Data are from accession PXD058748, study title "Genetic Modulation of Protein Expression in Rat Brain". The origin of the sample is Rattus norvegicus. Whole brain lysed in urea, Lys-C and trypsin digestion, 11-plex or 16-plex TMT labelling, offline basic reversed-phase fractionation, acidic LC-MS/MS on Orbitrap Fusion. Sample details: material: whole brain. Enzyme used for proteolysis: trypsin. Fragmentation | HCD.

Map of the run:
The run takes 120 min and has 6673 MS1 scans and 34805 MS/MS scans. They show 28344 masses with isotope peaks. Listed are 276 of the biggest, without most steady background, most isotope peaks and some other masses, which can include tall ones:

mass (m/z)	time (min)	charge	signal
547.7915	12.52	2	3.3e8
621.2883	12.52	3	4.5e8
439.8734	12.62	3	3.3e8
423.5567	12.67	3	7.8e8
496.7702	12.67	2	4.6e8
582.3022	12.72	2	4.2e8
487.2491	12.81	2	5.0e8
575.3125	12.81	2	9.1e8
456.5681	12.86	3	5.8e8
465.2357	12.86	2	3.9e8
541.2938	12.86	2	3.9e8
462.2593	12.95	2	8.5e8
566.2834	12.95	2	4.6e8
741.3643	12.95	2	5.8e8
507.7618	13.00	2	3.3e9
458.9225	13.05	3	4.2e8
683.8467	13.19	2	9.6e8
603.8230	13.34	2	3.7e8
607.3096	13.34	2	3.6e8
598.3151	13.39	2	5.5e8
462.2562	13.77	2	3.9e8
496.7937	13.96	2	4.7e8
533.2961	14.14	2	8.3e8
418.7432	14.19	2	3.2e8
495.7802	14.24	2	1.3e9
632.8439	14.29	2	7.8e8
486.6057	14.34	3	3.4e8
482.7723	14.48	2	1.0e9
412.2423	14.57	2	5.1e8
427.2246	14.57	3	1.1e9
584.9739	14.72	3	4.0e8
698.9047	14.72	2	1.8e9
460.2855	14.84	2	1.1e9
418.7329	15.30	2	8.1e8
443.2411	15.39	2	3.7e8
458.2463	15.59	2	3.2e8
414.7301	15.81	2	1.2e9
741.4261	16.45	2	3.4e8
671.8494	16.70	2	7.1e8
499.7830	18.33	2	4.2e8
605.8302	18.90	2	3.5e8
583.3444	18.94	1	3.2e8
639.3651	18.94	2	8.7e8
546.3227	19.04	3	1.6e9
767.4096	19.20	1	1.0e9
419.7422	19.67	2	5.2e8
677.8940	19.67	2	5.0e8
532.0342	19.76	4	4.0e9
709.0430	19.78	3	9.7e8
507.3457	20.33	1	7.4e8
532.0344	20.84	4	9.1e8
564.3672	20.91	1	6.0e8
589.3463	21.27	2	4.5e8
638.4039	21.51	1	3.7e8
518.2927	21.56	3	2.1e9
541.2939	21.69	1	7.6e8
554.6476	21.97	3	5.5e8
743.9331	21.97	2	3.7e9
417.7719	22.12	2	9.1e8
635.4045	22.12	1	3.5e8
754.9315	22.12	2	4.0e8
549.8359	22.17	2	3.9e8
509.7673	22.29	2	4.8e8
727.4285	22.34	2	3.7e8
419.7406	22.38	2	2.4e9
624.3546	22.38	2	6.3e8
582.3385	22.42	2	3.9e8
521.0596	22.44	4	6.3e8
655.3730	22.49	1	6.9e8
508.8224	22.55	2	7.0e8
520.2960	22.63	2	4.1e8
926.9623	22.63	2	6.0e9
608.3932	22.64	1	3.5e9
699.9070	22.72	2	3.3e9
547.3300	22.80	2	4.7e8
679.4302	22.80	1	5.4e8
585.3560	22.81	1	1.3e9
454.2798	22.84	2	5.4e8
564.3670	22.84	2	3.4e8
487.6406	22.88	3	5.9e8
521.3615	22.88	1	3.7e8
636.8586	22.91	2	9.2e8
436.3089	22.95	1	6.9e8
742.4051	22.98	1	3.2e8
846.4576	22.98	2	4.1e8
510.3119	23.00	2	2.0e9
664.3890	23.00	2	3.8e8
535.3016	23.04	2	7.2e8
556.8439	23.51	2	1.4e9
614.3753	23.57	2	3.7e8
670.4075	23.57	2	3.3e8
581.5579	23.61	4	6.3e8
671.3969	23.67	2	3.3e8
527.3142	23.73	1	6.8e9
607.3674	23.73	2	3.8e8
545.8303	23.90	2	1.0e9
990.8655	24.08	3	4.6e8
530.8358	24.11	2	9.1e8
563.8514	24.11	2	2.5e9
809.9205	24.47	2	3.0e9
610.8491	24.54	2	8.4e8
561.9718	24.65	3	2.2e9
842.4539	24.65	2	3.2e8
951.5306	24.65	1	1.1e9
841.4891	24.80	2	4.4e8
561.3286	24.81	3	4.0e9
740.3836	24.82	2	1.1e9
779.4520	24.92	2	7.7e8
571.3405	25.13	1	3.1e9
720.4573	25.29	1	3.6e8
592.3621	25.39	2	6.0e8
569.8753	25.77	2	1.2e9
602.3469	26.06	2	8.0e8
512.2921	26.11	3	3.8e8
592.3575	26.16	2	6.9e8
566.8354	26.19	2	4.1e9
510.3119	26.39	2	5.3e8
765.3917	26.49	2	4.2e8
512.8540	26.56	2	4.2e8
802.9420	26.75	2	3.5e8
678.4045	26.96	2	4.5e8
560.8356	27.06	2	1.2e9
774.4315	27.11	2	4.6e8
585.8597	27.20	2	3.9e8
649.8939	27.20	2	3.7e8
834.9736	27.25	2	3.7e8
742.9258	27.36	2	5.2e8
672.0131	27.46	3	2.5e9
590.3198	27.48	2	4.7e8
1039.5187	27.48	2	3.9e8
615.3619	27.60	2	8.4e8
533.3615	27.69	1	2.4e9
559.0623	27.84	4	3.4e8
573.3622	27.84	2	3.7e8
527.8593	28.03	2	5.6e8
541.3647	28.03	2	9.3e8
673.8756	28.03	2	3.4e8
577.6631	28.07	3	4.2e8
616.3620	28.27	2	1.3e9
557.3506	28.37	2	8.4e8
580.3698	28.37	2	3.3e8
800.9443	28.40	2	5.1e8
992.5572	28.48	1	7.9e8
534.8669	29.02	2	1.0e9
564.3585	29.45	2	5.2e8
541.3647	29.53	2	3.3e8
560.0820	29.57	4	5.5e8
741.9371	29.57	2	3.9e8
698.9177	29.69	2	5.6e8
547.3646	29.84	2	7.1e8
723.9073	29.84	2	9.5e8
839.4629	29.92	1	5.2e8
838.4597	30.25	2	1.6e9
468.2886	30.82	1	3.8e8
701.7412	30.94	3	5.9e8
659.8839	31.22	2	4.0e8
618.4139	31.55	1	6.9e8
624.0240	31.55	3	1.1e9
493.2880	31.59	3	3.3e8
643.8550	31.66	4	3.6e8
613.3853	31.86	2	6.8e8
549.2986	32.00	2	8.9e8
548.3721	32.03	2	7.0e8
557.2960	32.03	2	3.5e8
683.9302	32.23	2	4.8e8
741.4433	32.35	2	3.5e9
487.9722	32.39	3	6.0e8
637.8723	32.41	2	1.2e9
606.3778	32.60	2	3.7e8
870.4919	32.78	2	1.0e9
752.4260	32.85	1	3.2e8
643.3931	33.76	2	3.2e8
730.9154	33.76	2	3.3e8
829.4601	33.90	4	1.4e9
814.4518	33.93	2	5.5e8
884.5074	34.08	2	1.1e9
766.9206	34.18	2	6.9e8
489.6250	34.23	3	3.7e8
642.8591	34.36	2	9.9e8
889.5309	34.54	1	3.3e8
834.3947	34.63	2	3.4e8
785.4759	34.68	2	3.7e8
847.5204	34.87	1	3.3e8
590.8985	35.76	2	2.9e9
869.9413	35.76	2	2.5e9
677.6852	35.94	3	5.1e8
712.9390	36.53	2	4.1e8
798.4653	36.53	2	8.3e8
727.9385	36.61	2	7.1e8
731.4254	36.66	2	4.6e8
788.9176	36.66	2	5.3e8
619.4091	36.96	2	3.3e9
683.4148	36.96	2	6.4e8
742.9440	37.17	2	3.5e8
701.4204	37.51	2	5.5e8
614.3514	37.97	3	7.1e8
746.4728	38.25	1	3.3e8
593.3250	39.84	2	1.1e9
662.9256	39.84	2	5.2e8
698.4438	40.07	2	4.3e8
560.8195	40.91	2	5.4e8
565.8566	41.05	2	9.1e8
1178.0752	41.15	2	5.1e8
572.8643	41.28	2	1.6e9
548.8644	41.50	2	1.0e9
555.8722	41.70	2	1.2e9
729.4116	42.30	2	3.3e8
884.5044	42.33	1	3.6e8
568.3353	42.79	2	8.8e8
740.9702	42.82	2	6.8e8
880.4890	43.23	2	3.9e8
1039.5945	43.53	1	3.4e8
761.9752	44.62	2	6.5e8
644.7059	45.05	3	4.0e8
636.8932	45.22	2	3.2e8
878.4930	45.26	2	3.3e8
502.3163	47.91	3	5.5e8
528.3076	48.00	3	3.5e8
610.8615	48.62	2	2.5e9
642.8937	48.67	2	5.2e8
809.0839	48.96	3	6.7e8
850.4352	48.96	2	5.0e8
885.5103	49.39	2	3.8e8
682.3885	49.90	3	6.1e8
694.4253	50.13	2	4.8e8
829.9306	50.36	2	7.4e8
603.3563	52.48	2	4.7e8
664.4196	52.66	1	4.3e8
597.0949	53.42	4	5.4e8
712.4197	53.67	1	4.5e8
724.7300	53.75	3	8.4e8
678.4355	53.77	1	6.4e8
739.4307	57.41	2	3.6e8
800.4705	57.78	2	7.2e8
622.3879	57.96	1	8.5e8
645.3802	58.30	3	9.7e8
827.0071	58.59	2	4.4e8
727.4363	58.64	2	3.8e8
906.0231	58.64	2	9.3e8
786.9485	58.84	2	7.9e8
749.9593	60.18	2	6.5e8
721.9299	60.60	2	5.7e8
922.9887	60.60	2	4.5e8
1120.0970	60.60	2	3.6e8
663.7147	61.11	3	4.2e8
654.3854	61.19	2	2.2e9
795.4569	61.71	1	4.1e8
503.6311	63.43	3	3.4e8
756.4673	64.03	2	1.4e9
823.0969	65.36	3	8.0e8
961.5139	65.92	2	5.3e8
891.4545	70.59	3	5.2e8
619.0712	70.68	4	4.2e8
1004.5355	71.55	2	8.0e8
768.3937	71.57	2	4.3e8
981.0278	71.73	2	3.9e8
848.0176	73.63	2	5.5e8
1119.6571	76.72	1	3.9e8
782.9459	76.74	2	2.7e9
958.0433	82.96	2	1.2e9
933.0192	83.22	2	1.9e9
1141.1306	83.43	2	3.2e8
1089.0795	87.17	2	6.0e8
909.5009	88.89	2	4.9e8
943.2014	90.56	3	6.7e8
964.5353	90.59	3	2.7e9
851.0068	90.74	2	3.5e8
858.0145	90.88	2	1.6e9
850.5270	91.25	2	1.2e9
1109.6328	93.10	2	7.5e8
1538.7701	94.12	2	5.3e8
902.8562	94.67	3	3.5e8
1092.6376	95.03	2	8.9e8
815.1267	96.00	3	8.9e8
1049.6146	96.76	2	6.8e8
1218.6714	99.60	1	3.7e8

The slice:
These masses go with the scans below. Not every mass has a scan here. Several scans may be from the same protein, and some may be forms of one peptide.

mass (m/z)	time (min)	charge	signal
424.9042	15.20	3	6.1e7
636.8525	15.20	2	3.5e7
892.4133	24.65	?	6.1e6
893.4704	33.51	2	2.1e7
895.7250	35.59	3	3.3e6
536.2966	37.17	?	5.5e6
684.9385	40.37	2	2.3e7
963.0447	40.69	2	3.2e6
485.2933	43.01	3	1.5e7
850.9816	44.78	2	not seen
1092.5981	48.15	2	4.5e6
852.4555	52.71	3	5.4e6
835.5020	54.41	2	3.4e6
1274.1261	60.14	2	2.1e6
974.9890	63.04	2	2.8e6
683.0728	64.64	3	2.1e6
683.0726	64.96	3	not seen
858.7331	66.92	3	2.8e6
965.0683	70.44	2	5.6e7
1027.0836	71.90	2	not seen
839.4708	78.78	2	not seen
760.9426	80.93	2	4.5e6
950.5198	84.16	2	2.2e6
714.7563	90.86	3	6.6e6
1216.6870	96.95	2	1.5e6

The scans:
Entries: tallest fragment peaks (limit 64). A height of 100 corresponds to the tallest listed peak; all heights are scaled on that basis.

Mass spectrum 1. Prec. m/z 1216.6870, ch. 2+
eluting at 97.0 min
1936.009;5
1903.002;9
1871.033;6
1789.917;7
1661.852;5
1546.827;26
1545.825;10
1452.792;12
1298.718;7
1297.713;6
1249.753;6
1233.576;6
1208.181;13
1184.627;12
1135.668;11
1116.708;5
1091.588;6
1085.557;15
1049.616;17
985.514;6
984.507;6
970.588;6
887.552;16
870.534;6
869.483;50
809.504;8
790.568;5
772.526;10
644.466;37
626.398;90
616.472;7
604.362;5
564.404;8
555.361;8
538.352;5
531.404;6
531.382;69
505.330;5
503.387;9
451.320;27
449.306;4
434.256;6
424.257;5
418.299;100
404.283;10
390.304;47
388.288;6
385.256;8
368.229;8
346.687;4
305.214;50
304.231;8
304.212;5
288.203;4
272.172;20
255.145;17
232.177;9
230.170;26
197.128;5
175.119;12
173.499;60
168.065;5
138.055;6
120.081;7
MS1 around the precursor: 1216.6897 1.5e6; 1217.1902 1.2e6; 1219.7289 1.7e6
Peptide: [TMTpro]-LLLQDTFLVTDQDAGLLPR (prob. 99%)
From: Triple functional domain protein (Trio, F1M0Z1)
Peak labels: 120.081 -> immonium F, 175.119 -> y1, 255.145 -> y2-NH3, 272.172 -> y2, 305.214 -> whole tag, 368.229 -> y3-NH3, 385.256 -> y3, 390.304 -> a1, 418.299 -> b1, 503.387 -> a2, 531.382 -> b2, 555.361 -> y5, 616.472 -> a3, 626.398 -> y6, 644.466 -> b3, 772.526 -> b4, 869.483 -> y8, 870.534 -> b5-NH3, 887.552 -> b5, 970.588 -> b6-H2O, 984.507 -> y9, 985.514 -> y9 13C, 1085.557 -> y10, 1135.668 -> b7, 1184.627 -> y11, 1208.181 -> prec-NH3^2, 1297.713 -> y12, 1298.718 -> y12 13C, 1545.825 -> y14

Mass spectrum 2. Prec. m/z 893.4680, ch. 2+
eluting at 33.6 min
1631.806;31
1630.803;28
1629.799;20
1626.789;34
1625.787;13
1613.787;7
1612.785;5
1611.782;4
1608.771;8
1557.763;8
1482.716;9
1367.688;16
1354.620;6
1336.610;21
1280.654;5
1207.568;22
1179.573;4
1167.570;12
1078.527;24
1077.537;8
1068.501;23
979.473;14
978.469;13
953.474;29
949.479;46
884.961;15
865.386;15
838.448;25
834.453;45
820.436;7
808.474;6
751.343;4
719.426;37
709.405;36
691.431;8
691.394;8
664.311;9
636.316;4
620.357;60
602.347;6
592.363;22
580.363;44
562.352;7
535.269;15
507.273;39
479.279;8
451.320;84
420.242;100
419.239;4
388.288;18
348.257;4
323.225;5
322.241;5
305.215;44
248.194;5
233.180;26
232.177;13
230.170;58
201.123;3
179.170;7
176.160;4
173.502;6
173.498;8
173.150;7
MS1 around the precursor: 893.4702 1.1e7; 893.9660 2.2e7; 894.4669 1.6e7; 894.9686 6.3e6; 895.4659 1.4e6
Peptide: [TMTpro]-DDESNLVEEK[TMTpro] (prob. 99%)
From: Kinesin light chain 1 (Klc1, P37285)
Peak labels: 305.215 -> whole tag, 420.242 -> b1, 451.320 -> y1, 507.273 -> a2, 535.269 -> b2, 562.352 -> y2-H2O, 580.363 -> y2, 636.316 -> a3, 664.311 -> b3, 691.394 -> y3-H2O, 709.405 -> y3, 751.343 -> b4, 808.474 -> y4, 865.386 -> b5, 884.961 -> prec-NH3^2, 978.469 -> b6, 979.473 -> b6 13C, 1077.537 -> b7
Another precursor seems to contribute: [TMTpro]-DSLVDDEEEK[TMTpro]/2 at m/z 893.96, with 620.357 -> b3, 719.426 -> b4, 834.453 -> b5, 838.448 -> y4, 949.479 -> b6, 953.474 -> y5, 1068.501 -> y6, 1078.527 -> b7, 1167.570 -> y7, 1207.568 -> b8, 1280.654 -> y8, 1336.610 -> b9, 1367.688 -> y9

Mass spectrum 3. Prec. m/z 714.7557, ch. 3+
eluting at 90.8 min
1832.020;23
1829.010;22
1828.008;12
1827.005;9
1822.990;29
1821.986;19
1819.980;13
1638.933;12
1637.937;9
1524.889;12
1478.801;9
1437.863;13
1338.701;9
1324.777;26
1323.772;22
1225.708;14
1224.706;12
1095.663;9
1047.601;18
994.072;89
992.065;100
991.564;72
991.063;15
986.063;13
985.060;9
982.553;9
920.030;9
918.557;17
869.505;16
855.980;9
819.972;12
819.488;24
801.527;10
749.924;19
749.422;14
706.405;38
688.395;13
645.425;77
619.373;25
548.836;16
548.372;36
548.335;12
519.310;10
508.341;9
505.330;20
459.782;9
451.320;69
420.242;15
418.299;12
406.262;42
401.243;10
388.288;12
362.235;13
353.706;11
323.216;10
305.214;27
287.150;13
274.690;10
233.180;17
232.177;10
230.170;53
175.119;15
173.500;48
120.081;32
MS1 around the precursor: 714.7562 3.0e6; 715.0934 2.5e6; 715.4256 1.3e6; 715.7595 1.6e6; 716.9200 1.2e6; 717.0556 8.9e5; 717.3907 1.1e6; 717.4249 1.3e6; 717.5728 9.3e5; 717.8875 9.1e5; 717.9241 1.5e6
Peptide: [TMTpro]-TVNSIVEFFRPPK[TMTpro] (prob. 99%)
From: Vacuolar protein sorting 13 homolog A (Vps13a, A0A8I5ZVN0)
Peak labels: 120.081 -> immonium F, 274.690 -> y2^2, 305.214 -> whole tag, 323.216 -> y3^2, 406.262 -> b1, 451.320 -> y1, 505.330 -> b2, 548.335 -> y6^2, 548.372 -> y2, 548.836 -> y6^2 13C, 619.373 -> b3, 645.425 -> y3, 688.395 -> b4-H2O, 706.405 -> b4, 749.422 -> b10^2, 749.924 -> b10^2 13C, 801.527 -> y4, 819.488 -> b5, 918.557 -> b6, 1047.601 -> b7, 1095.663 -> y6, 1224.706 -> y7, 1225.708 -> y7 13C, 1323.772 -> y8, 1324.777 -> y8 13C, 1637.937 -> y11, 1638.933 -> y11 13C

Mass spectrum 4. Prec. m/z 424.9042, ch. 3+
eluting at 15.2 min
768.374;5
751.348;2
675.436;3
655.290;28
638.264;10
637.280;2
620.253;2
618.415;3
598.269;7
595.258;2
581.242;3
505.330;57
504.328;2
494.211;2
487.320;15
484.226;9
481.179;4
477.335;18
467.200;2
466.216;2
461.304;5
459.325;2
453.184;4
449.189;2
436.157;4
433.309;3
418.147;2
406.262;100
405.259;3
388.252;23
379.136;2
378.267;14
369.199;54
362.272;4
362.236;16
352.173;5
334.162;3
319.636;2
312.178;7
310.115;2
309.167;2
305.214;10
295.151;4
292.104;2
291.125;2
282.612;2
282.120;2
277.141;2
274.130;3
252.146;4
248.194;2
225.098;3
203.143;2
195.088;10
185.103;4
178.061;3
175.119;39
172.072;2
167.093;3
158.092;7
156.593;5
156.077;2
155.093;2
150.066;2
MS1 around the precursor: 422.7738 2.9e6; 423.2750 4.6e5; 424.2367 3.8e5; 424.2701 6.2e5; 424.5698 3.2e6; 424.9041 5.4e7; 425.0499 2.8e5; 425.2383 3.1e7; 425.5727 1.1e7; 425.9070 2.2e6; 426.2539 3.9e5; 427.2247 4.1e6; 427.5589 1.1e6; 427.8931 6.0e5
Peptide: [TMTpro]-TVLGNDGHR (prob. 99%)
From: Fibrinogen alpha chain (Fga, P06399)
Peak labels: 156.593 -> y2^2, 158.092 -> y1-NH3, 167.093 -> GH-CO internal, 172.072 -> GN internal, 175.119 -> y1, 185.103 -> y3^2, 195.088 -> GH internal, 291.125 -> y5-NH3^2, 295.151 -> y2-NH3, 305.214 -> whole tag, 310.115 -> DGH internal, 312.178 -> y2, 319.636 -> y6-NH3^2, 352.173 -> y3-NH3, 369.199 -> y3, 378.267 -> a1, 406.262 -> b1, 466.216 -> y4-H2O, 467.200 -> y4-NH3, 477.335 -> a2, 484.226 -> y4, 487.320 -> b2-H2O, 505.330 -> b2, 581.242 -> y5-NH3, 598.269 -> y5, 618.415 -> b3, 637.280 -> y6-H2O, 638.264 -> y6-NH3, 655.290 -> y6, 675.436 -> b4, 751.348 -> y7-NH3, 768.374 -> y7

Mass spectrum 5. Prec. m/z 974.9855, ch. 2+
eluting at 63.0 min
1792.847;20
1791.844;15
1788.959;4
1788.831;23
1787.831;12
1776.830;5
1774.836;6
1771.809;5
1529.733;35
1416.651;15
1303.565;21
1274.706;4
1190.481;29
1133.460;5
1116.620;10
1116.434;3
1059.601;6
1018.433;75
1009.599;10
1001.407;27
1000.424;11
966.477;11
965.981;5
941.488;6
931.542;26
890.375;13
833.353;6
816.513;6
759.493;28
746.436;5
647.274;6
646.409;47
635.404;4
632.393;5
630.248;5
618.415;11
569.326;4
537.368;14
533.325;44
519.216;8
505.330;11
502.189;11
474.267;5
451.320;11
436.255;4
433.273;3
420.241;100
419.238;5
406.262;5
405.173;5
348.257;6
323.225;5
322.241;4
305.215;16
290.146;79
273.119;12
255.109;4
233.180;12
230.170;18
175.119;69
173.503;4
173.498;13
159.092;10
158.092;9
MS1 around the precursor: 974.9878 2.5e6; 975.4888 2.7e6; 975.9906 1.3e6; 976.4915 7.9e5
Peptide: [TMTpro]-DLLLGDQGWQNDDR (prob. 99%)
From: Potassium channel subfamily T member 2 (Kcnt2, Q6UVM4)
Peak labels: 158.092 -> y1-NH3, 159.092 -> immonium W, 175.119 -> y1, 273.119 -> y2-NH3, 290.146 -> y2, 305.215 -> whole tag, 405.173 -> y3, 420.241 -> b1, 502.189 -> y4-NH3, 505.330 -> a2, 519.216 -> y4, 533.325 -> b2, 618.415 -> a3, 630.248 -> y5-NH3, 646.409 -> b3, 647.274 -> y5, 759.493 -> b4, 816.513 -> b5, 833.353 -> y6, 890.375 -> y7, 931.542 -> b6, 965.981 -> prec-H2O^2, 966.477 -> prec-NH3^2, 1000.424 -> y8-H2O, 1001.407 -> y8-NH3, 1018.433 -> y8, 1059.601 -> b7, 1116.434 -> y9-NH3, 1116.620 -> b8, 1133.460 -> y9, 1190.481 -> y10, 1303.565 -> y11, 1416.651 -> y12, 1529.733 -> y13

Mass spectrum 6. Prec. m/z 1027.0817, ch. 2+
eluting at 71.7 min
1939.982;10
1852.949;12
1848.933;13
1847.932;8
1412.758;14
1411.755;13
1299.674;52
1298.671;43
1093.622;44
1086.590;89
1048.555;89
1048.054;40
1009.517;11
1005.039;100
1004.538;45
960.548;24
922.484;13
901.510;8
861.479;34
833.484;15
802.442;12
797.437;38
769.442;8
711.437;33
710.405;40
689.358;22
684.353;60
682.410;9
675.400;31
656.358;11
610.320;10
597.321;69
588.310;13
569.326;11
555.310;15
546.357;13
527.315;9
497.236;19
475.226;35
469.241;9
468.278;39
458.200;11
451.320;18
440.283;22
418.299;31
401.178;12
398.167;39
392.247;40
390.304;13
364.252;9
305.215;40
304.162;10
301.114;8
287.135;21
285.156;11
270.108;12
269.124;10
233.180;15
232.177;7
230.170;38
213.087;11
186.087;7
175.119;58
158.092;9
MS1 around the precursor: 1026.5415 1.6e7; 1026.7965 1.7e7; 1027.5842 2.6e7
Peptide: [TMTpro]-IQEWVPPSTPYK[TMTpro] (prob. 90%)
From: NADH dehydrogenase [ubiquinone] 1 alpha subcomplex subunit 12 (Ndufa12, F1LXA0)
Peak labels: 305.215 -> whole tag, 390.304 -> a1, 418.299 -> b1, 451.320 -> y1, 546.357 -> b2, 675.400 -> b3, 711.437 -> y3, 833.484 -> a4, 861.479 -> b4, 960.548 -> b5, 1093.622 -> y7

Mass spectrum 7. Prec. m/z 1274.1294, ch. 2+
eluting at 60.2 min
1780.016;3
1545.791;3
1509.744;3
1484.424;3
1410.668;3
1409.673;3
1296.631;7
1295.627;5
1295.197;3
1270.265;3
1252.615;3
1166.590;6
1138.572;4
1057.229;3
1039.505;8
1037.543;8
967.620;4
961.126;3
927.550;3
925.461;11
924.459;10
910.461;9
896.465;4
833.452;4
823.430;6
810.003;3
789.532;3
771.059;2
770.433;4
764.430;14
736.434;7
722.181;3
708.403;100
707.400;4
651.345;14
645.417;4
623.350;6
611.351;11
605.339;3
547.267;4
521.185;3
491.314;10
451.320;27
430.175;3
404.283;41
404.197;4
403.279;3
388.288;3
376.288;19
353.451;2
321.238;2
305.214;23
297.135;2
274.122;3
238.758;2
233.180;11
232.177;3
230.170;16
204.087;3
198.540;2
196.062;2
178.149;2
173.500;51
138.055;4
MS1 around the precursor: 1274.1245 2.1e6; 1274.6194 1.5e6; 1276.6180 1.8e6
Peptide: [TMTpro]-VSC[Carbamidomethyl]LC[Carbamidomethyl]LEENVESDPC[Carbamidomethyl]K[TMTpro] (prob. 90%)
From: Triple functional domain protein (Trio, F1M0Z1)
Peak labels: 274.122 -> C[Carbamidomethyl]L internal, 305.214 -> whole tag, 376.288 -> a1, 404.283 -> b1, 451.320 -> y1, 491.314 -> b2, 521.185 -> SC[Carbamidomethyl]LC[Carbamidomethyl] internal, 611.351 -> y2, 623.350 -> a3, 651.345 -> b3, 708.403 -> y3, 736.434 -> a4, 764.430 -> b4, 823.430 -> y4, 896.465 -> a5, 910.461 -> y5, 924.459 -> b5, 925.461 -> b5 13C, 1037.543 -> b6, 1039.505 -> y6, 1138.572 -> y7, 1166.590 -> b7, 1252.615 -> y8, 1295.627 -> b8, 1296.631 -> b8 13C, 1409.673 -> b9, 1410.668 -> b9 13C

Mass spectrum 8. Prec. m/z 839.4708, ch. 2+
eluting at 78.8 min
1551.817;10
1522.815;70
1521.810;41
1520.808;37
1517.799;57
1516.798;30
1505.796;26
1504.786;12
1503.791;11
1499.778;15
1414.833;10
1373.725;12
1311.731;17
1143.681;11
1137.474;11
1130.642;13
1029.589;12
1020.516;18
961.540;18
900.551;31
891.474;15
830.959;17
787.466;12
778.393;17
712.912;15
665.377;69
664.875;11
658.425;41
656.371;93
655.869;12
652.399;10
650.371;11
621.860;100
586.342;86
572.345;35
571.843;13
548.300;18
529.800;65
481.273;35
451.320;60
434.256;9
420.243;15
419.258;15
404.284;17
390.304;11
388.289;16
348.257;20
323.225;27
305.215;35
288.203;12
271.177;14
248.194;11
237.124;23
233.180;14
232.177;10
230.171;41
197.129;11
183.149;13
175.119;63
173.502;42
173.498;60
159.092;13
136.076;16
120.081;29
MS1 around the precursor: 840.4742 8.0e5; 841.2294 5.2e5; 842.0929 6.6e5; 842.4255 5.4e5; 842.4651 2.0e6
Peptide: [TMTpro]-NETEIELGSLLR (prob. 99%)
From: Serine/threonine-protein kinase ATR (Atr, D3Z822)
Peak labels: 175.119 -> y1, 271.177 -> y2-NH3, 288.203 -> y2, 305.215 -> whole tag, 419.258 -> b1, 548.300 -> b2, 658.425 -> y6, 778.393 -> b4, 787.466 -> y7, 830.959 -> prec-NH3^2, 891.474 -> b5, 900.551 -> y8, 1020.516 -> b6, 1029.589 -> y9, 1130.642 -> y10

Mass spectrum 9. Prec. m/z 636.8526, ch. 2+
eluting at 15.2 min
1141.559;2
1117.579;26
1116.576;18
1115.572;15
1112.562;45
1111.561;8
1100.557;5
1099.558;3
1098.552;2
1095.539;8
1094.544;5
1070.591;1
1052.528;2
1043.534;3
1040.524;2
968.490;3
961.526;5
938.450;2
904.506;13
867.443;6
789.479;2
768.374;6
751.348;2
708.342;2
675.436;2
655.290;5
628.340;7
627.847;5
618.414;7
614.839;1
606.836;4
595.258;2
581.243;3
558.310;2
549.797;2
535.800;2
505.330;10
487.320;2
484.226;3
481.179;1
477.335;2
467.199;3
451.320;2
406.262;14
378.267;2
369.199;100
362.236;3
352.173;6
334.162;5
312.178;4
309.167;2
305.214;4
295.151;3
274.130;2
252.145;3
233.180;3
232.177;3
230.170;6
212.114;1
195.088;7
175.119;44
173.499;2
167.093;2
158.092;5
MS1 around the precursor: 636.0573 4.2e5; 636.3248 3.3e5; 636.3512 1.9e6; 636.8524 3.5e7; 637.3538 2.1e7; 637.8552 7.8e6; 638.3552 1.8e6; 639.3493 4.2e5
The same neutral mass as scan 4, at another charge and at about the same time. The peaks in common include that scan's b3, b4, y1, y2, y3, y4, y6 and y7.
Peptide: [TMTpro]-TVLGNDGHR (prob. 99%)
From: Fibrinogen alpha chain (Fga, P06399)
Peak labels: 158.092 -> y1-NH3, 167.093 -> GH-CO internal, 175.119 -> y1, 195.088 -> GH internal, 295.151 -> y2-NH3, 305.214 -> whole tag, 312.178 -> y2, 352.173 -> y3-NH3, 369.199 -> y3, 378.267 -> a1, 406.262 -> b1, 467.199 -> y4-NH3, 477.335 -> a2, 484.226 -> y4, 487.320 -> b2-H2O, 505.330 -> b2, 549.797 -> b8^2, 581.243 -> y5-NH3, 618.414 -> b3, 627.847 -> prec-H2O^2, 628.340 -> prec-NH3^2, 655.290 -> y6, 675.436 -> b4, 751.348 -> y7-NH3, 768.374 -> y7, 789.479 -> b5, 867.443 -> y8, 904.506 -> b6, 961.526 -> b7

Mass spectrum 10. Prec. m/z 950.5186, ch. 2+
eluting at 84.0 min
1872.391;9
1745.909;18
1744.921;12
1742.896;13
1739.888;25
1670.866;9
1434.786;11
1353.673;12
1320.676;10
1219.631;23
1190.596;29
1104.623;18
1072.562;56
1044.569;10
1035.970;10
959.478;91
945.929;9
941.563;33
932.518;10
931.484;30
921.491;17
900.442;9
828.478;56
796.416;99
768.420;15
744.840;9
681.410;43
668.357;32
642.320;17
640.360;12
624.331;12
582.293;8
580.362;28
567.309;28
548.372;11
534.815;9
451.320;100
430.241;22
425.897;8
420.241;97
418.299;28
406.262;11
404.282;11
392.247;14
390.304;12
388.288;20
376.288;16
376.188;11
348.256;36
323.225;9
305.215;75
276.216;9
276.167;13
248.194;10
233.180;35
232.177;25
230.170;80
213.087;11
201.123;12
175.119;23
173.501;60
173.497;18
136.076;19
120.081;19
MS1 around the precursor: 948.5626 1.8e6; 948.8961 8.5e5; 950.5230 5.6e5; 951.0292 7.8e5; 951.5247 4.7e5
Peptide: [TMTpro]-DFTQYIFTEK[TMTpro] (prob. 99%)
From: H/ACA ribonucleoprotein complex non-core subunit NAF1 (Naf1, Q52KK4)
Peak labels: 120.081 -> immonium F, 136.076 -> immonium Y, 305.215 -> whole tag, 392.247 -> a1, 420.241 -> b1, 451.320 -> y1, 567.309 -> b2, 580.362 -> y2, 640.360 -> a3, 668.357 -> b3, 681.410 -> y3, 768.420 -> a4, 796.416 -> b4, 828.478 -> y4, 931.484 -> a5, 941.563 -> y5, 959.478 -> b5, 1044.569 -> a6, 1072.562 -> b6, 1104.623 -> y6, 1219.631 -> b7, 1320.676 -> b8

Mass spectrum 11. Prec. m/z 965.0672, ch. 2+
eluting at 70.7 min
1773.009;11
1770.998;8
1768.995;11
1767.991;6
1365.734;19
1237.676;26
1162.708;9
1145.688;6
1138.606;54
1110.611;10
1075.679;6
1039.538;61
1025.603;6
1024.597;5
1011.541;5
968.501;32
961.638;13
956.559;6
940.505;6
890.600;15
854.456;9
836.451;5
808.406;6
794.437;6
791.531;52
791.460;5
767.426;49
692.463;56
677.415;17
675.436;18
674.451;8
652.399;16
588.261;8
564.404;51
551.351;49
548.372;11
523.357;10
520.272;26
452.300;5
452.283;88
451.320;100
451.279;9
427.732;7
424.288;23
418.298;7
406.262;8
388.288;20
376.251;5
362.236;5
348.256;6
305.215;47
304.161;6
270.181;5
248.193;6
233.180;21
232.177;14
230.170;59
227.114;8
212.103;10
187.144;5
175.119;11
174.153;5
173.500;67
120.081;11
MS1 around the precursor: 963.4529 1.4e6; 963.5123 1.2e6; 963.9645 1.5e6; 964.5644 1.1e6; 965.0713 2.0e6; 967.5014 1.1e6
Peptide: [TMTpro]-FVTDSNAVVQLK[TMTpro] (prob. 99%)
From: Cytoskeleton-associated protein 5 (Ckap5, A0A8I6ALB1)
Peak labels: 120.081 -> immonium F, 270.181 -> AVV internal, 305.215 -> whole tag, 424.288 -> a1, 451.320 -> y1, 452.283 -> b1, 523.357 -> a2, 551.351 -> b2, 564.404 -> y2, 652.399 -> b3, 674.451 -> y3-H2O, 675.436 -> y3-NH3, 692.463 -> y3, 767.426 -> b4, 791.531 -> y4, 836.451 -> b5-H2O, 854.456 -> b5, 890.600 -> y5, 940.505 -> a6, 956.559 -> prec-NH3^2, 961.638 -> y6, 968.501 -> b6, 1011.541 -> a7, 1039.538 -> b7, 1075.679 -> y7, 1110.611 -> a8, 1138.606 -> b8, 1145.688 -> y8-NH3, 1162.708 -> y8, 1237.676 -> b9, 1365.734 -> b10

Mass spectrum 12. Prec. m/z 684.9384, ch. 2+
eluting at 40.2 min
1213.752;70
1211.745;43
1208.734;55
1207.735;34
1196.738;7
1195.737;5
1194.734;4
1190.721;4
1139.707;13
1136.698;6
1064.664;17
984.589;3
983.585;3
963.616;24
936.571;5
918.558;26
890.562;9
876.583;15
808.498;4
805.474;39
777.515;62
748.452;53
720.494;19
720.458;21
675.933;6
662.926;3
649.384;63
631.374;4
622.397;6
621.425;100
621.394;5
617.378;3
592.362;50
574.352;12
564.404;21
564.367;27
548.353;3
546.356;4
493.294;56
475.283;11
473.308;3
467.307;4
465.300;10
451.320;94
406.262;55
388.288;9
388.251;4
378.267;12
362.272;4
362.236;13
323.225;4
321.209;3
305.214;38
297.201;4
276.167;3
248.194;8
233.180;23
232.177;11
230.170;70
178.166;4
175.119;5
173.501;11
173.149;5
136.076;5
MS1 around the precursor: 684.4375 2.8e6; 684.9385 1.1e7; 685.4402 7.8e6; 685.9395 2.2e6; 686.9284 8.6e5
Peptide: [TMTpro]-TSVGVGLK[TMTpro] (prob. 99%)
From: Agrin (Agrn, P25304)
Peak labels: 305.214 -> whole tag, 378.267 -> a1, 406.262 -> b1, 451.320 -> y1, 465.300 -> a2, 473.308 -> y7-H2O^2, 475.283 -> b2-H2O, 493.294 -> b2, 564.367 -> a3, 564.404 -> y2, 574.352 -> b3-H2O, 592.362 -> b3, 621.425 -> y3, 631.374 -> b4-H2O, 649.384 -> b4, 675.933 -> prec-H2O^2, 720.458 -> a5, 720.494 -> y4, 748.452 -> b5, 777.515 -> y5, 805.474 -> b6, 876.583 -> y6, 890.562 -> a7, 918.558 -> b7, 963.616 -> y7

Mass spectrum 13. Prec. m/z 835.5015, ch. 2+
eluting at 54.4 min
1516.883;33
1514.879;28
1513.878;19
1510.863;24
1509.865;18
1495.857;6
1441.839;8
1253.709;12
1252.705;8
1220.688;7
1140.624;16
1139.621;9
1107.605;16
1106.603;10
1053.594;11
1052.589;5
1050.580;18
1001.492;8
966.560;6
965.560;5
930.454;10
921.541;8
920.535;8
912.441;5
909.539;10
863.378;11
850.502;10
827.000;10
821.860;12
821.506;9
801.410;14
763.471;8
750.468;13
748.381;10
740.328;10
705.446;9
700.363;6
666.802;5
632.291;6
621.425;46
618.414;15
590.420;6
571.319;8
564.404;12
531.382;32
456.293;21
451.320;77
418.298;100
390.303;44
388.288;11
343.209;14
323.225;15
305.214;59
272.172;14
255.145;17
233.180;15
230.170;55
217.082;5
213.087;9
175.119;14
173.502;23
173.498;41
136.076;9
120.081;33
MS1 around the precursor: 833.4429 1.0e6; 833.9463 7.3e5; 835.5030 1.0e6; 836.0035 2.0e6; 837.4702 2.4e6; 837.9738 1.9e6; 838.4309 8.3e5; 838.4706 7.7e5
Peptide: [TMTpro]-LLSSGSAEGLK[TMTpro] (prob. 99%)
From: IgLON family member 5 (Iglon5, A0ABK0LA63)
Peak labels: 305.214 -> whole tag, 390.303 -> a1, 418.298 -> b1, 451.320 -> y1, 531.382 -> b2, 564.404 -> y2, 590.420 -> a3, 618.414 -> b3, 621.425 -> y3, 705.446 -> b4, 750.468 -> y4, 821.506 -> y5, 920.535 -> b7, 921.541 -> b7 13C, 965.560 -> y7, 966.560 -> y7 13C, 1052.589 -> y8, 1106.603 -> b9, 1139.621 -> y9, 1252.705 -> y10

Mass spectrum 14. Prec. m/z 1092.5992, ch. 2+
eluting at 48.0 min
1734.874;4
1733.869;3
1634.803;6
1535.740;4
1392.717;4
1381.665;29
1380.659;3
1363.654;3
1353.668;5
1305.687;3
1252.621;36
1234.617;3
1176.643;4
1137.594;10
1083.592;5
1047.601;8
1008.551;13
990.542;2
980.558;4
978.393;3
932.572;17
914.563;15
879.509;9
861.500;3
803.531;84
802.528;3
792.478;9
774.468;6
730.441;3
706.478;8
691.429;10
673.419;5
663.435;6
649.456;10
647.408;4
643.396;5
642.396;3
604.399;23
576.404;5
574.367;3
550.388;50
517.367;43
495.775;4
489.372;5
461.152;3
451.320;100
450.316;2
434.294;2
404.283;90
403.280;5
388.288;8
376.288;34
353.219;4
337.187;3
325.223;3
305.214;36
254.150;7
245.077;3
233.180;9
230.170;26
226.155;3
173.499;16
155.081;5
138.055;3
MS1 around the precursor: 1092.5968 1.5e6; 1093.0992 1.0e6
Peptide: [TMTpro]-VLSSTSEEDEPGVVK[TMTpro] (prob. 99%)
From: Nuclear receptor coactivator 7 (Ncoa7, F1LWN1)
Peak labels: 155.081 -> PG internal, 245.077 -> ED internal, 254.150 -> PGV internal, 305.214 -> whole tag, 353.219 -> PGVV internal, 376.288 -> a1, 404.283 -> b1, 434.294 -> y1-NH3, 451.320 -> y1, 461.152 -> SEED internal, 489.372 -> a2, 517.367 -> b2, 550.388 -> y2, 576.404 -> a3, 604.399 -> b3, 649.456 -> y3, 663.435 -> a4, 673.419 -> b4-H2O, 691.429 -> b4, 706.478 -> y4, 774.468 -> b5-H2O, 792.478 -> b5, 803.531 -> y5, 861.500 -> b6-H2O, 879.509 -> b6, 914.563 -> y6-H2O, 932.572 -> y6, 980.558 -> a7, 990.542 -> b7-H2O, 1008.551 -> b7, 1047.601 -> y7, 1083.592 -> prec-H2O^2, 1137.594 -> b8, 1176.643 -> y8, 1234.617 -> b9-H2O, 1252.621 -> b9, 1305.687 -> y9, 1353.668 -> a10, 1363.654 -> b10-H2O, 1381.665 -> b10, 1392.717 -> y10, 1535.740 -> b12, 1634.803 -> b13, 1733.869 -> b14, 1734.874 -> b14 13C

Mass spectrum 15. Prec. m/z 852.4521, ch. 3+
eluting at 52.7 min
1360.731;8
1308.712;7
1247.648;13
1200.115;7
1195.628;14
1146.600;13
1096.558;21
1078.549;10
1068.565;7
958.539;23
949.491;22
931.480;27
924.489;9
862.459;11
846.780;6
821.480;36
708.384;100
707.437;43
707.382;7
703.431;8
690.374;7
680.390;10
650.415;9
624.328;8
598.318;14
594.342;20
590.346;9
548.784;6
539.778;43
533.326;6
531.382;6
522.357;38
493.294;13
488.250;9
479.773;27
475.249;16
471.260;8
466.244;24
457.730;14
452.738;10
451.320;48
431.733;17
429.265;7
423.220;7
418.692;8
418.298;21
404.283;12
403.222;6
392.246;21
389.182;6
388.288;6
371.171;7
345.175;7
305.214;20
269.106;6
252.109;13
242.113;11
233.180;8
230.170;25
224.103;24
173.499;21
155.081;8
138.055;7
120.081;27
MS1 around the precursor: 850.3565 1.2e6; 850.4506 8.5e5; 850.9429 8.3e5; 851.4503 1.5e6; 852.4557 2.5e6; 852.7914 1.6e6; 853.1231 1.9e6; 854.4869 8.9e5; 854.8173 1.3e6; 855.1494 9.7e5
Peptide: [TMTpro]-STTNPGSFVLTGMHNGQAK[TMTpro] (prob. 99%)
From: SHC-transforming protein 3 (Shc3, O70143)
Peak labels: 120.081 -> immonium F, 155.081 -> PG internal, 224.103 -> PGS-H2O internal, 242.113 -> PGS internal, 252.109 -> HN internal, 269.106 -> MH internal, 305.214 -> whole tag, 389.182 -> PGSF internal, 392.246 -> b1, 451.320 -> y1, 471.260 -> y6-NH3^2, 479.773 -> y6^2, 488.250 -> PGSFV internal, 493.294 -> b2, 522.357 -> y2, 594.342 -> b3, 624.328 -> y9^2, 650.415 -> y3, 680.390 -> a4, 690.374 -> b4-H2O, 707.437 -> y4, 708.384 -> b4, 821.480 -> y5, 846.780 -> prec-NH3^3, 862.459 -> b6, 924.489 -> y15^2, 931.480 -> b7-H2O, 949.491 -> b7, 958.539 -> y6, 1068.565 -> a8, 1078.549 -> b8-H2O, 1096.558 -> b8, 1146.600 -> y8, 1195.628 -> b9, 1247.648 -> y9, 1308.712 -> b10, 1360.731 -> y10

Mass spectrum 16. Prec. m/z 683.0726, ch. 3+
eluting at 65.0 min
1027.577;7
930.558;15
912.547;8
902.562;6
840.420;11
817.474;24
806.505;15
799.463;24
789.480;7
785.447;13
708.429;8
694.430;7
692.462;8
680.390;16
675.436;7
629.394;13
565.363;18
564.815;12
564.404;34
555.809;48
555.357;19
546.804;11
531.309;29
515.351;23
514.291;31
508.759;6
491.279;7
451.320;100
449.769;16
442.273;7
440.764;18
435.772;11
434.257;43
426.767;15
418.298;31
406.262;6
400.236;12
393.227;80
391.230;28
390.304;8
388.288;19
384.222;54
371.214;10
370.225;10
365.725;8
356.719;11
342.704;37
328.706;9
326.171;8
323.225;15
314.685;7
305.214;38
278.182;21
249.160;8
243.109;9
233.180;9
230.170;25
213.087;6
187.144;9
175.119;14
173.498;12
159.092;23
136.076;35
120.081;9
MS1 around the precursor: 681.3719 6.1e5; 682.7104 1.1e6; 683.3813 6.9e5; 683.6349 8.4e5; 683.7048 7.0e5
Peptide: [TMTpro]-IHETIETINQLK[TMTpro] (prob. 99%)
From: SWI/SNF related, matrix associated, actin dependent regulator of chromatin, subfamily d, member 1 (Smarcd1, D3ZBS9)
Peak labels: 243.109 -> NQ internal, 278.182 -> b2^2, 305.214 -> whole tag, 342.704 -> b3^2, 384.222 -> b4-H2O^2, 390.304 -> a1, 393.227 -> b4^2, 418.298 -> b1, 440.764 -> b5-H2O^2, 449.769 -> b5^2, 451.320 -> y1, 514.291 -> b6^2, 555.357 -> b2, 555.809 -> b7-H2O^2, 564.404 -> y2, 564.815 -> b7^2, 675.436 -> y3-NH3, 692.462 -> y3, 785.447 -> b4, 789.480 -> y4-NH3, 806.505 -> y4, 902.562 -> y5-NH3, 1027.577 -> b6

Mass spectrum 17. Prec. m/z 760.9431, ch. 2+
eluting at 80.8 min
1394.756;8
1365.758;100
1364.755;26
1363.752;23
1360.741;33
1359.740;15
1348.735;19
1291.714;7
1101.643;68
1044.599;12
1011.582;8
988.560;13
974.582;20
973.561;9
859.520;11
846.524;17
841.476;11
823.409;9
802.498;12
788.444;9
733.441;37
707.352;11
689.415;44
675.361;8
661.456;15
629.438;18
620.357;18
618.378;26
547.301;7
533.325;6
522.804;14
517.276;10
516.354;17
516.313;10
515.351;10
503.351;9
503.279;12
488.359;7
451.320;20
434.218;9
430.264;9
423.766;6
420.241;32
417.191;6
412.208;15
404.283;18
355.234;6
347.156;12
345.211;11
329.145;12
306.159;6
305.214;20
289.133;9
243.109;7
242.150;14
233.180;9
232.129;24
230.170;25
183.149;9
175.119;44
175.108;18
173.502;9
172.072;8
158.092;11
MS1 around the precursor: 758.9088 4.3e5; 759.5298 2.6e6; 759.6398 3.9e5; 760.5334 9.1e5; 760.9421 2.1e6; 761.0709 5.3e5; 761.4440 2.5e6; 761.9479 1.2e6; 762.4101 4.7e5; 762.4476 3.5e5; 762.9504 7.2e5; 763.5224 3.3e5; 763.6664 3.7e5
Peptide: [TMTpro]-DLSLLQIQMR (prob. 99%)
From: N(alpha)-acetyltransferase 15, NatA auxiliary subunit (Naa15, D3ZD89)
Peak labels: 158.092 -> y1-NH3, 175.119 -> y1, 289.133 -> y2-NH3, 305.214 -> whole tag, 306.159 -> y2, 355.234 -> LLQ internal, 417.191 -> y3-NH3, 420.241 -> b1, 434.218 -> y3, 533.325 -> b2, 547.301 -> y4, 620.357 -> b3, 675.361 -> y5, 733.441 -> b4, 788.444 -> y6, 846.524 -> b5, 974.582 -> b6, 988.560 -> y8, 1101.643 -> y9

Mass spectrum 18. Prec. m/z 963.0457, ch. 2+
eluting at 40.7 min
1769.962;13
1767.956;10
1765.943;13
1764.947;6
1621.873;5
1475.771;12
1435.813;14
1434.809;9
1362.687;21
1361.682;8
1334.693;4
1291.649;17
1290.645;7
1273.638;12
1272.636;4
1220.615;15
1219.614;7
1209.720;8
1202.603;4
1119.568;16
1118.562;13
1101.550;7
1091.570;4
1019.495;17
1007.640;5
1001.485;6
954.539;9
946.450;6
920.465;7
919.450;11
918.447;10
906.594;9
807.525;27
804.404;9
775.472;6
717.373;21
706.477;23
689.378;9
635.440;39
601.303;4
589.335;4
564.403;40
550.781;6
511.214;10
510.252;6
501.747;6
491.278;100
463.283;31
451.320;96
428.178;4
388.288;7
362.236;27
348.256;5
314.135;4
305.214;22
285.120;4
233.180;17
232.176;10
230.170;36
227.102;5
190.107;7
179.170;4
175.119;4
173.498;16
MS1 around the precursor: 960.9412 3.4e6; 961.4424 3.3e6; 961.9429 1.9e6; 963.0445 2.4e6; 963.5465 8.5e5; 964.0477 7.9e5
Peptide: [TMTpro]-GEPESNTVTAAIK[TMTpro] (prob. 99%)
From: Vacuolar protein sorting 13 homolog A (Vps13a, A0A8I5ZVN0)
Peak labels: 227.102 -> EP internal, 305.214 -> whole tag, 314.135 -> PES internal, 362.236 -> b1, 428.178 -> PESN internal, 451.320 -> y1, 463.283 -> a2, 491.278 -> b2, 564.403 -> y2, 635.440 -> y3, 689.378 -> a4, 706.477 -> y4, 717.373 -> b4, 804.404 -> b5, 807.525 -> y5, 906.594 -> y6, 918.447 -> b6, 919.450 -> b6 13C, 954.539 -> prec-NH3^2, 1001.485 -> b7-H2O, 1007.640 -> y7, 1019.495 -> b7, 1118.562 -> b8, 1119.568 -> b8 13C, 1219.614 -> b9, 1272.636 -> b10-H2O, 1290.645 -> b10, 1361.682 -> b11, 1434.809 -> y11, 1435.813 -> y11 13C

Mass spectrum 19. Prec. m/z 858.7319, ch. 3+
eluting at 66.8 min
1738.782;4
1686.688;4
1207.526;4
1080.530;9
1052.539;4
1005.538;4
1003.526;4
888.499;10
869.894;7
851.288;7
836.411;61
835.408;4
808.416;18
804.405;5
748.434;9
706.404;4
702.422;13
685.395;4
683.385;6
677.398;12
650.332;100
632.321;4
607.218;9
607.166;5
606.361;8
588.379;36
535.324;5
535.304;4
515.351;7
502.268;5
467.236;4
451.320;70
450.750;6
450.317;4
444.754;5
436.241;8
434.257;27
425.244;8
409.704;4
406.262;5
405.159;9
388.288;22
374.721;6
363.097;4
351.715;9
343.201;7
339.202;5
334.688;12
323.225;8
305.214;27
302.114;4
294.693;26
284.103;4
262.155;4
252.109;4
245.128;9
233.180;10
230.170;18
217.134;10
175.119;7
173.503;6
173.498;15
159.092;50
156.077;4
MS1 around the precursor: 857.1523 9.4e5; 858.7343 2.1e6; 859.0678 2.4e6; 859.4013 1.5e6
Peptide: [TMTpro]-ETDWPFC[Carbamidomethyl]SDEDWNHK[TMTpro] (prob. 99%)
From: Fibrinogen alpha chain (Fga, P06399)
Peak labels: 159.092 -> immonium W, 217.134 -> PF-CO internal, 245.128 -> PF internal, 252.109 -> NH internal, 294.693 -> y2^2, 302.114 -> DW internal, 305.214 -> whole tag, 343.201 -> y3-NH3^2, 351.715 -> y3^2, 363.097 -> C[Carbamidomethyl]SD internal, 405.159 -> PFC[Carbamidomethyl] internal, 406.262 -> a1, 434.257 -> b1, 436.241 -> y4-NH3^2, 444.754 -> y4^2, 451.320 -> y1, 502.268 -> y5^2, 535.304 -> b2, 588.379 -> y2, 607.218 -> PFC[Carbamidomethyl]SD internal, 632.321 -> b3-H2O, 650.332 -> b3, 685.395 -> y3-NH3, 702.422 -> y3, 808.416 -> a4, 836.411 -> b4, 869.894 -> y11^2, 888.499 -> y4, 1003.526 -> y5, 1052.539 -> a6, 1080.530 -> b6, 1686.688 -> b11, 1738.782 -> y11

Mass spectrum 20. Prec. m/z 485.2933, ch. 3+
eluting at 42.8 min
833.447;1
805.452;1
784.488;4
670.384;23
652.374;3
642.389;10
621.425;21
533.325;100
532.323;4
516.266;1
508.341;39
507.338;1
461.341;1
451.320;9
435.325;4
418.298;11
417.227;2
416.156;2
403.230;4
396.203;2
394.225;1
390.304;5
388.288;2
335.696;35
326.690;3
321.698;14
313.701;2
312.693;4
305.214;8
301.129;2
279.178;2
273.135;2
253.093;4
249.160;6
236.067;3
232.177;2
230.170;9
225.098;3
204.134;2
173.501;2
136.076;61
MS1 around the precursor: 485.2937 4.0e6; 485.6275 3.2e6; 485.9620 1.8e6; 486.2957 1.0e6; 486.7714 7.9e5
Peptide: [TMTpro]-IDHYLGK[TMTpro] (prob. 99%)
From: Glucose-6-phosphate 1-dehydrogenase (G6pdx, P05370)
Peak labels: 136.076 -> immonium Y, 225.098 -> DH-CO internal, 253.093 -> DH internal, 273.135 -> HY-CO internal, 301.129 -> HY internal, 305.214 -> whole tag, 326.690 -> b3-H2O^2, 335.696 -> b3^2, 390.304 -> a1, 416.156 -> DHY internal, 417.227 -> b4^2, 418.298 -> b1, 451.320 -> y1, 508.341 -> y2, 533.325 -> b2, 621.425 -> y3, 642.389 -> a3, 652.374 -> b3-H2O, 670.384 -> b3, 784.488 -> y4, 805.452 -> a4, 833.447 -> b4

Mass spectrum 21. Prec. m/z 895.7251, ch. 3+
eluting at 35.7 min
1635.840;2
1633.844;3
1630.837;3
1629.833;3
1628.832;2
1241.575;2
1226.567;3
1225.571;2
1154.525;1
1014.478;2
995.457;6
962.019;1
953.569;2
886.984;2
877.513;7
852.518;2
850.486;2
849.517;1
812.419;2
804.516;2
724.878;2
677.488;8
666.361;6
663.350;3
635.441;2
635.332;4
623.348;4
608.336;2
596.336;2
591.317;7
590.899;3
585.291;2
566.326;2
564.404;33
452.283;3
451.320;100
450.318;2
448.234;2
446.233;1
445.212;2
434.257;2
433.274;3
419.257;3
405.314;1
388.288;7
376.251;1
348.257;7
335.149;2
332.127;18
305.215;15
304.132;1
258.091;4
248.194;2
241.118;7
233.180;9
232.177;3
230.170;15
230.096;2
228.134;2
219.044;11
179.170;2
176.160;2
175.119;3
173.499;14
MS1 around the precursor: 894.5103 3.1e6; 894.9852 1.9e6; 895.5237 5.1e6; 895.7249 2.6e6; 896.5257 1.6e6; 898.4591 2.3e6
Peptide: [TMTpro]-FNGPC[Carbamidomethyl]DPC[Carbamidomethyl]QGSM[Oxidation]SDLNHIC[Carbamidomethyl]R (prob. 90%)
From: Agrin (Agrn, P25304)
Peak labels: 175.119 -> y1, 305.215 -> whole tag, 335.149 -> y2, 448.234 -> y3, 452.283 -> b1, 566.326 -> b2, 585.291 -> y4, 623.348 -> b3, 812.419 -> y6, 995.457 -> b6, 1014.478 -> y8, 1241.575 -> y11-CH4SO

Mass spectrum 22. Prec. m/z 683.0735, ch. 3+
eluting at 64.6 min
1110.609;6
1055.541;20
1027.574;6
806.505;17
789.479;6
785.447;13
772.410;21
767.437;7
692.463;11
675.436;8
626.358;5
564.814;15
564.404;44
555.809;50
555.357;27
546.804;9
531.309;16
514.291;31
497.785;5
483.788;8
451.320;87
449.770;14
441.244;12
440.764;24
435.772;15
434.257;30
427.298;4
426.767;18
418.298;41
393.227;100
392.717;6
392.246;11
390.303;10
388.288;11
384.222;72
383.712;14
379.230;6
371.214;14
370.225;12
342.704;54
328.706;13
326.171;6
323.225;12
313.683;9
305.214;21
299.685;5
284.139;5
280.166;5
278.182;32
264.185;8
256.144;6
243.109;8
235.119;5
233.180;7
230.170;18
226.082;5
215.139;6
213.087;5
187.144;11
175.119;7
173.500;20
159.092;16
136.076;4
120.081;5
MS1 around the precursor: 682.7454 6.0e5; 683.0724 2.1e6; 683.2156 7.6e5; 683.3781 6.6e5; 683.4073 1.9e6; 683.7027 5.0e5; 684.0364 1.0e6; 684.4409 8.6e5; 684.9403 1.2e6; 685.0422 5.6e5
Same precursor as scan 16 and at about the same time. The peaks in common include that scan's b5^2, b6, b6^2, b7^2, y1, y2, y3 and y4.
Peptide: [TMTpro]-IHETIETINQLK[TMTpro] (prob. 99%)
From: SWI/SNF related, matrix associated, actin dependent regulator of chromatin, subfamily d, member 1 (Smarcd1, D3ZBS9)
Peak labels: 187.144 -> TI-CO internal, 215.139 -> TI internal, 243.109 -> NQ internal, 278.182 -> b2^2, 305.214 -> whole tag, 342.704 -> b3^2, 384.222 -> b4-H2O^2, 390.303 -> a1, 393.227 -> b4^2, 418.298 -> b1, 440.764 -> b5-H2O^2, 449.770 -> b5^2, 451.320 -> y1, 514.291 -> b6^2, 555.357 -> b2, 555.809 -> b7-H2O^2, 564.404 -> y2, 564.814 -> b7^2, 675.436 -> y3-NH3, 692.463 -> y3, 767.437 -> b4-H2O, 785.447 -> b4, 789.479 -> y4-NH3, 806.505 -> y4, 1027.574 -> b6, 1110.609 -> b7-H2O

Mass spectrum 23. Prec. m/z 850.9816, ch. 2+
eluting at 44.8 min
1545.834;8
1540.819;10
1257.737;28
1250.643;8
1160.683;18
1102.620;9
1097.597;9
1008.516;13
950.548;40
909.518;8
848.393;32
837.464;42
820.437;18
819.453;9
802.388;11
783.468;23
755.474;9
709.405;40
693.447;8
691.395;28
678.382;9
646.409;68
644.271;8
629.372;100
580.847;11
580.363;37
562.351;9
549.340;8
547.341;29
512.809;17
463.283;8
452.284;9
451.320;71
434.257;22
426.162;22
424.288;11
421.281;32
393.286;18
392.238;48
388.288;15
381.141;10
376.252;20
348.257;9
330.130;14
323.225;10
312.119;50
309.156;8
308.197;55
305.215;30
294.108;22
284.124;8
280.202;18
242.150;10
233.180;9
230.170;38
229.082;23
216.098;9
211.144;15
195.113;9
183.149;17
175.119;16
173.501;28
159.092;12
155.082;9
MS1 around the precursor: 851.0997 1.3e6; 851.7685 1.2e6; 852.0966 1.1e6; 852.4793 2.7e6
Peptide: [TMTpro]-ASLDTSELEK[TMTpro] (prob. 99%)
From: Triple functional domain protein (Trio, F1M0Z1)
Peak labels: 305.215 -> whole tag, 348.257 -> a1, 376.252 -> b1, 451.320 -> y1, 463.283 -> b2, 562.351 -> y2-H2O, 580.363 -> y2, 691.395 -> b4, 693.447 -> y3, 909.518 -> y5, 1008.516 -> b7, 1250.643 -> b9

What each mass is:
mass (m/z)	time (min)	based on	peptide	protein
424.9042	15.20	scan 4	[TMTpro]-TVLGNDGHR	Fga
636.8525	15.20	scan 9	[TMTpro]-TVLGNDGHR	Fga
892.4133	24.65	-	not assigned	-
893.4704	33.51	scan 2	[TMTpro]-DDESNLVEEK[TMTpro]	Klc1
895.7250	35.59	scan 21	[TMTpro]-FNGPC[Carbamidomethyl]DPC[Carbamidomethyl]QGSM[Oxidation]SDLNHIC[Carbamidomethyl]R	Agrn
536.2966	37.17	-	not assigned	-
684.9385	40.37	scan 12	[TMTpro]-TSVGVGLK[TMTpro]	Agrn
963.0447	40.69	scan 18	[TMTpro]-GEPESNTVTAAIK[TMTpro]	Vps13a
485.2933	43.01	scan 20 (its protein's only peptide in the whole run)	[TMTpro]-IDHYLGK[TMTpro]	G6pdx (rests on one peptide)
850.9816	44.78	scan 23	[TMTpro]-ASLDTSELEK[TMTpro]	Trio
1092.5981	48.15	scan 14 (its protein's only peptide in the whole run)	[TMTpro]-VLSSTSEEDEPGVVK[TMTpro]	Ncoa7 (rests on one peptide)
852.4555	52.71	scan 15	[TMTpro]-STTNPGSFVLTGMHNGQAK[TMTpro]	Shc3
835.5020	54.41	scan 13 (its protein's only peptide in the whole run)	[TMTpro]-LLSSGSAEGLK[TMTpro]	Iglon5 (rests on one peptide)
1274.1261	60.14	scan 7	[TMTpro]-VSC[Carbamidomethyl]LC[Carbamidomethyl]LEENVESDPC[Carbamidomethyl]K[TMTpro]	Trio
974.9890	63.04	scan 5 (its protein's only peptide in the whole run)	[TMTpro]-DLLLGDQGWQNDDR	Kcnt2 (rests on one peptide)
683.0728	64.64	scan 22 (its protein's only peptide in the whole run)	[TMTpro]-IHETIETINQLK[TMTpro]	Smarcd1 (rests on one peptide)
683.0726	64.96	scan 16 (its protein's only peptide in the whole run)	[TMTpro]-IHETIETINQLK[TMTpro]	Smarcd1 (rests on one peptide)
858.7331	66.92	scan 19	[TMTpro]-ETDWPFC[Carbamidomethyl]SDEDWNHK[TMTpro]	Fga
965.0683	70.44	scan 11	[TMTpro]-FVTDSNAVVQLK[TMTpro]	Ckap5
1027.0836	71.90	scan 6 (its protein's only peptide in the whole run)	[TMTpro]-IQEWVPPSTPYK[TMTpro]	Ndufa12 (rests on one peptide)
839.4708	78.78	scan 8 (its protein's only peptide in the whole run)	[TMTpro]-NETEIELGSLLR	Atr (rests on one peptide)
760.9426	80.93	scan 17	[TMTpro]-DLSLLQIQMR	Naa15
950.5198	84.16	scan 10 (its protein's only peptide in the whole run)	[TMTpro]-DFTQYIFTEK[TMTpro]	Naf1 (rests on one peptide)
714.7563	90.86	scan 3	[TMTpro]-TVNSIVEFFRPPK[TMTpro]	Vps13a
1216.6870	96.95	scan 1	[TMTpro]-LLLQDTFLVTDQDAGLLPR	Trio

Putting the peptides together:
- Scans 1, 7 and 23: 3 peptides of Triple functional domain protein (Trio, F1M0Z1). These scans cover residues 2122-2131, 2165-2183 and 2221-2236 of its 3100 residues.
- Scans 3 and 18: 2 peptides of Vacuolar protein sorting 13 homolog A (Vps13a, A0A8I5ZVN0). These scans cover residues 595-607 and 1582-1594 of its 3456 residues.
- Scans 4, 9 and 19: 2 peptides of Fibrinogen alpha chain (Fga, P06399). These scans cover residues 50-64 and 411-419 of its 782 residues.
- Scans 12 and 21: 2 peptides of Agrin (Agrn, P25304). These scans cover residues 208-227 and 1401-1408 of its 1959 residues.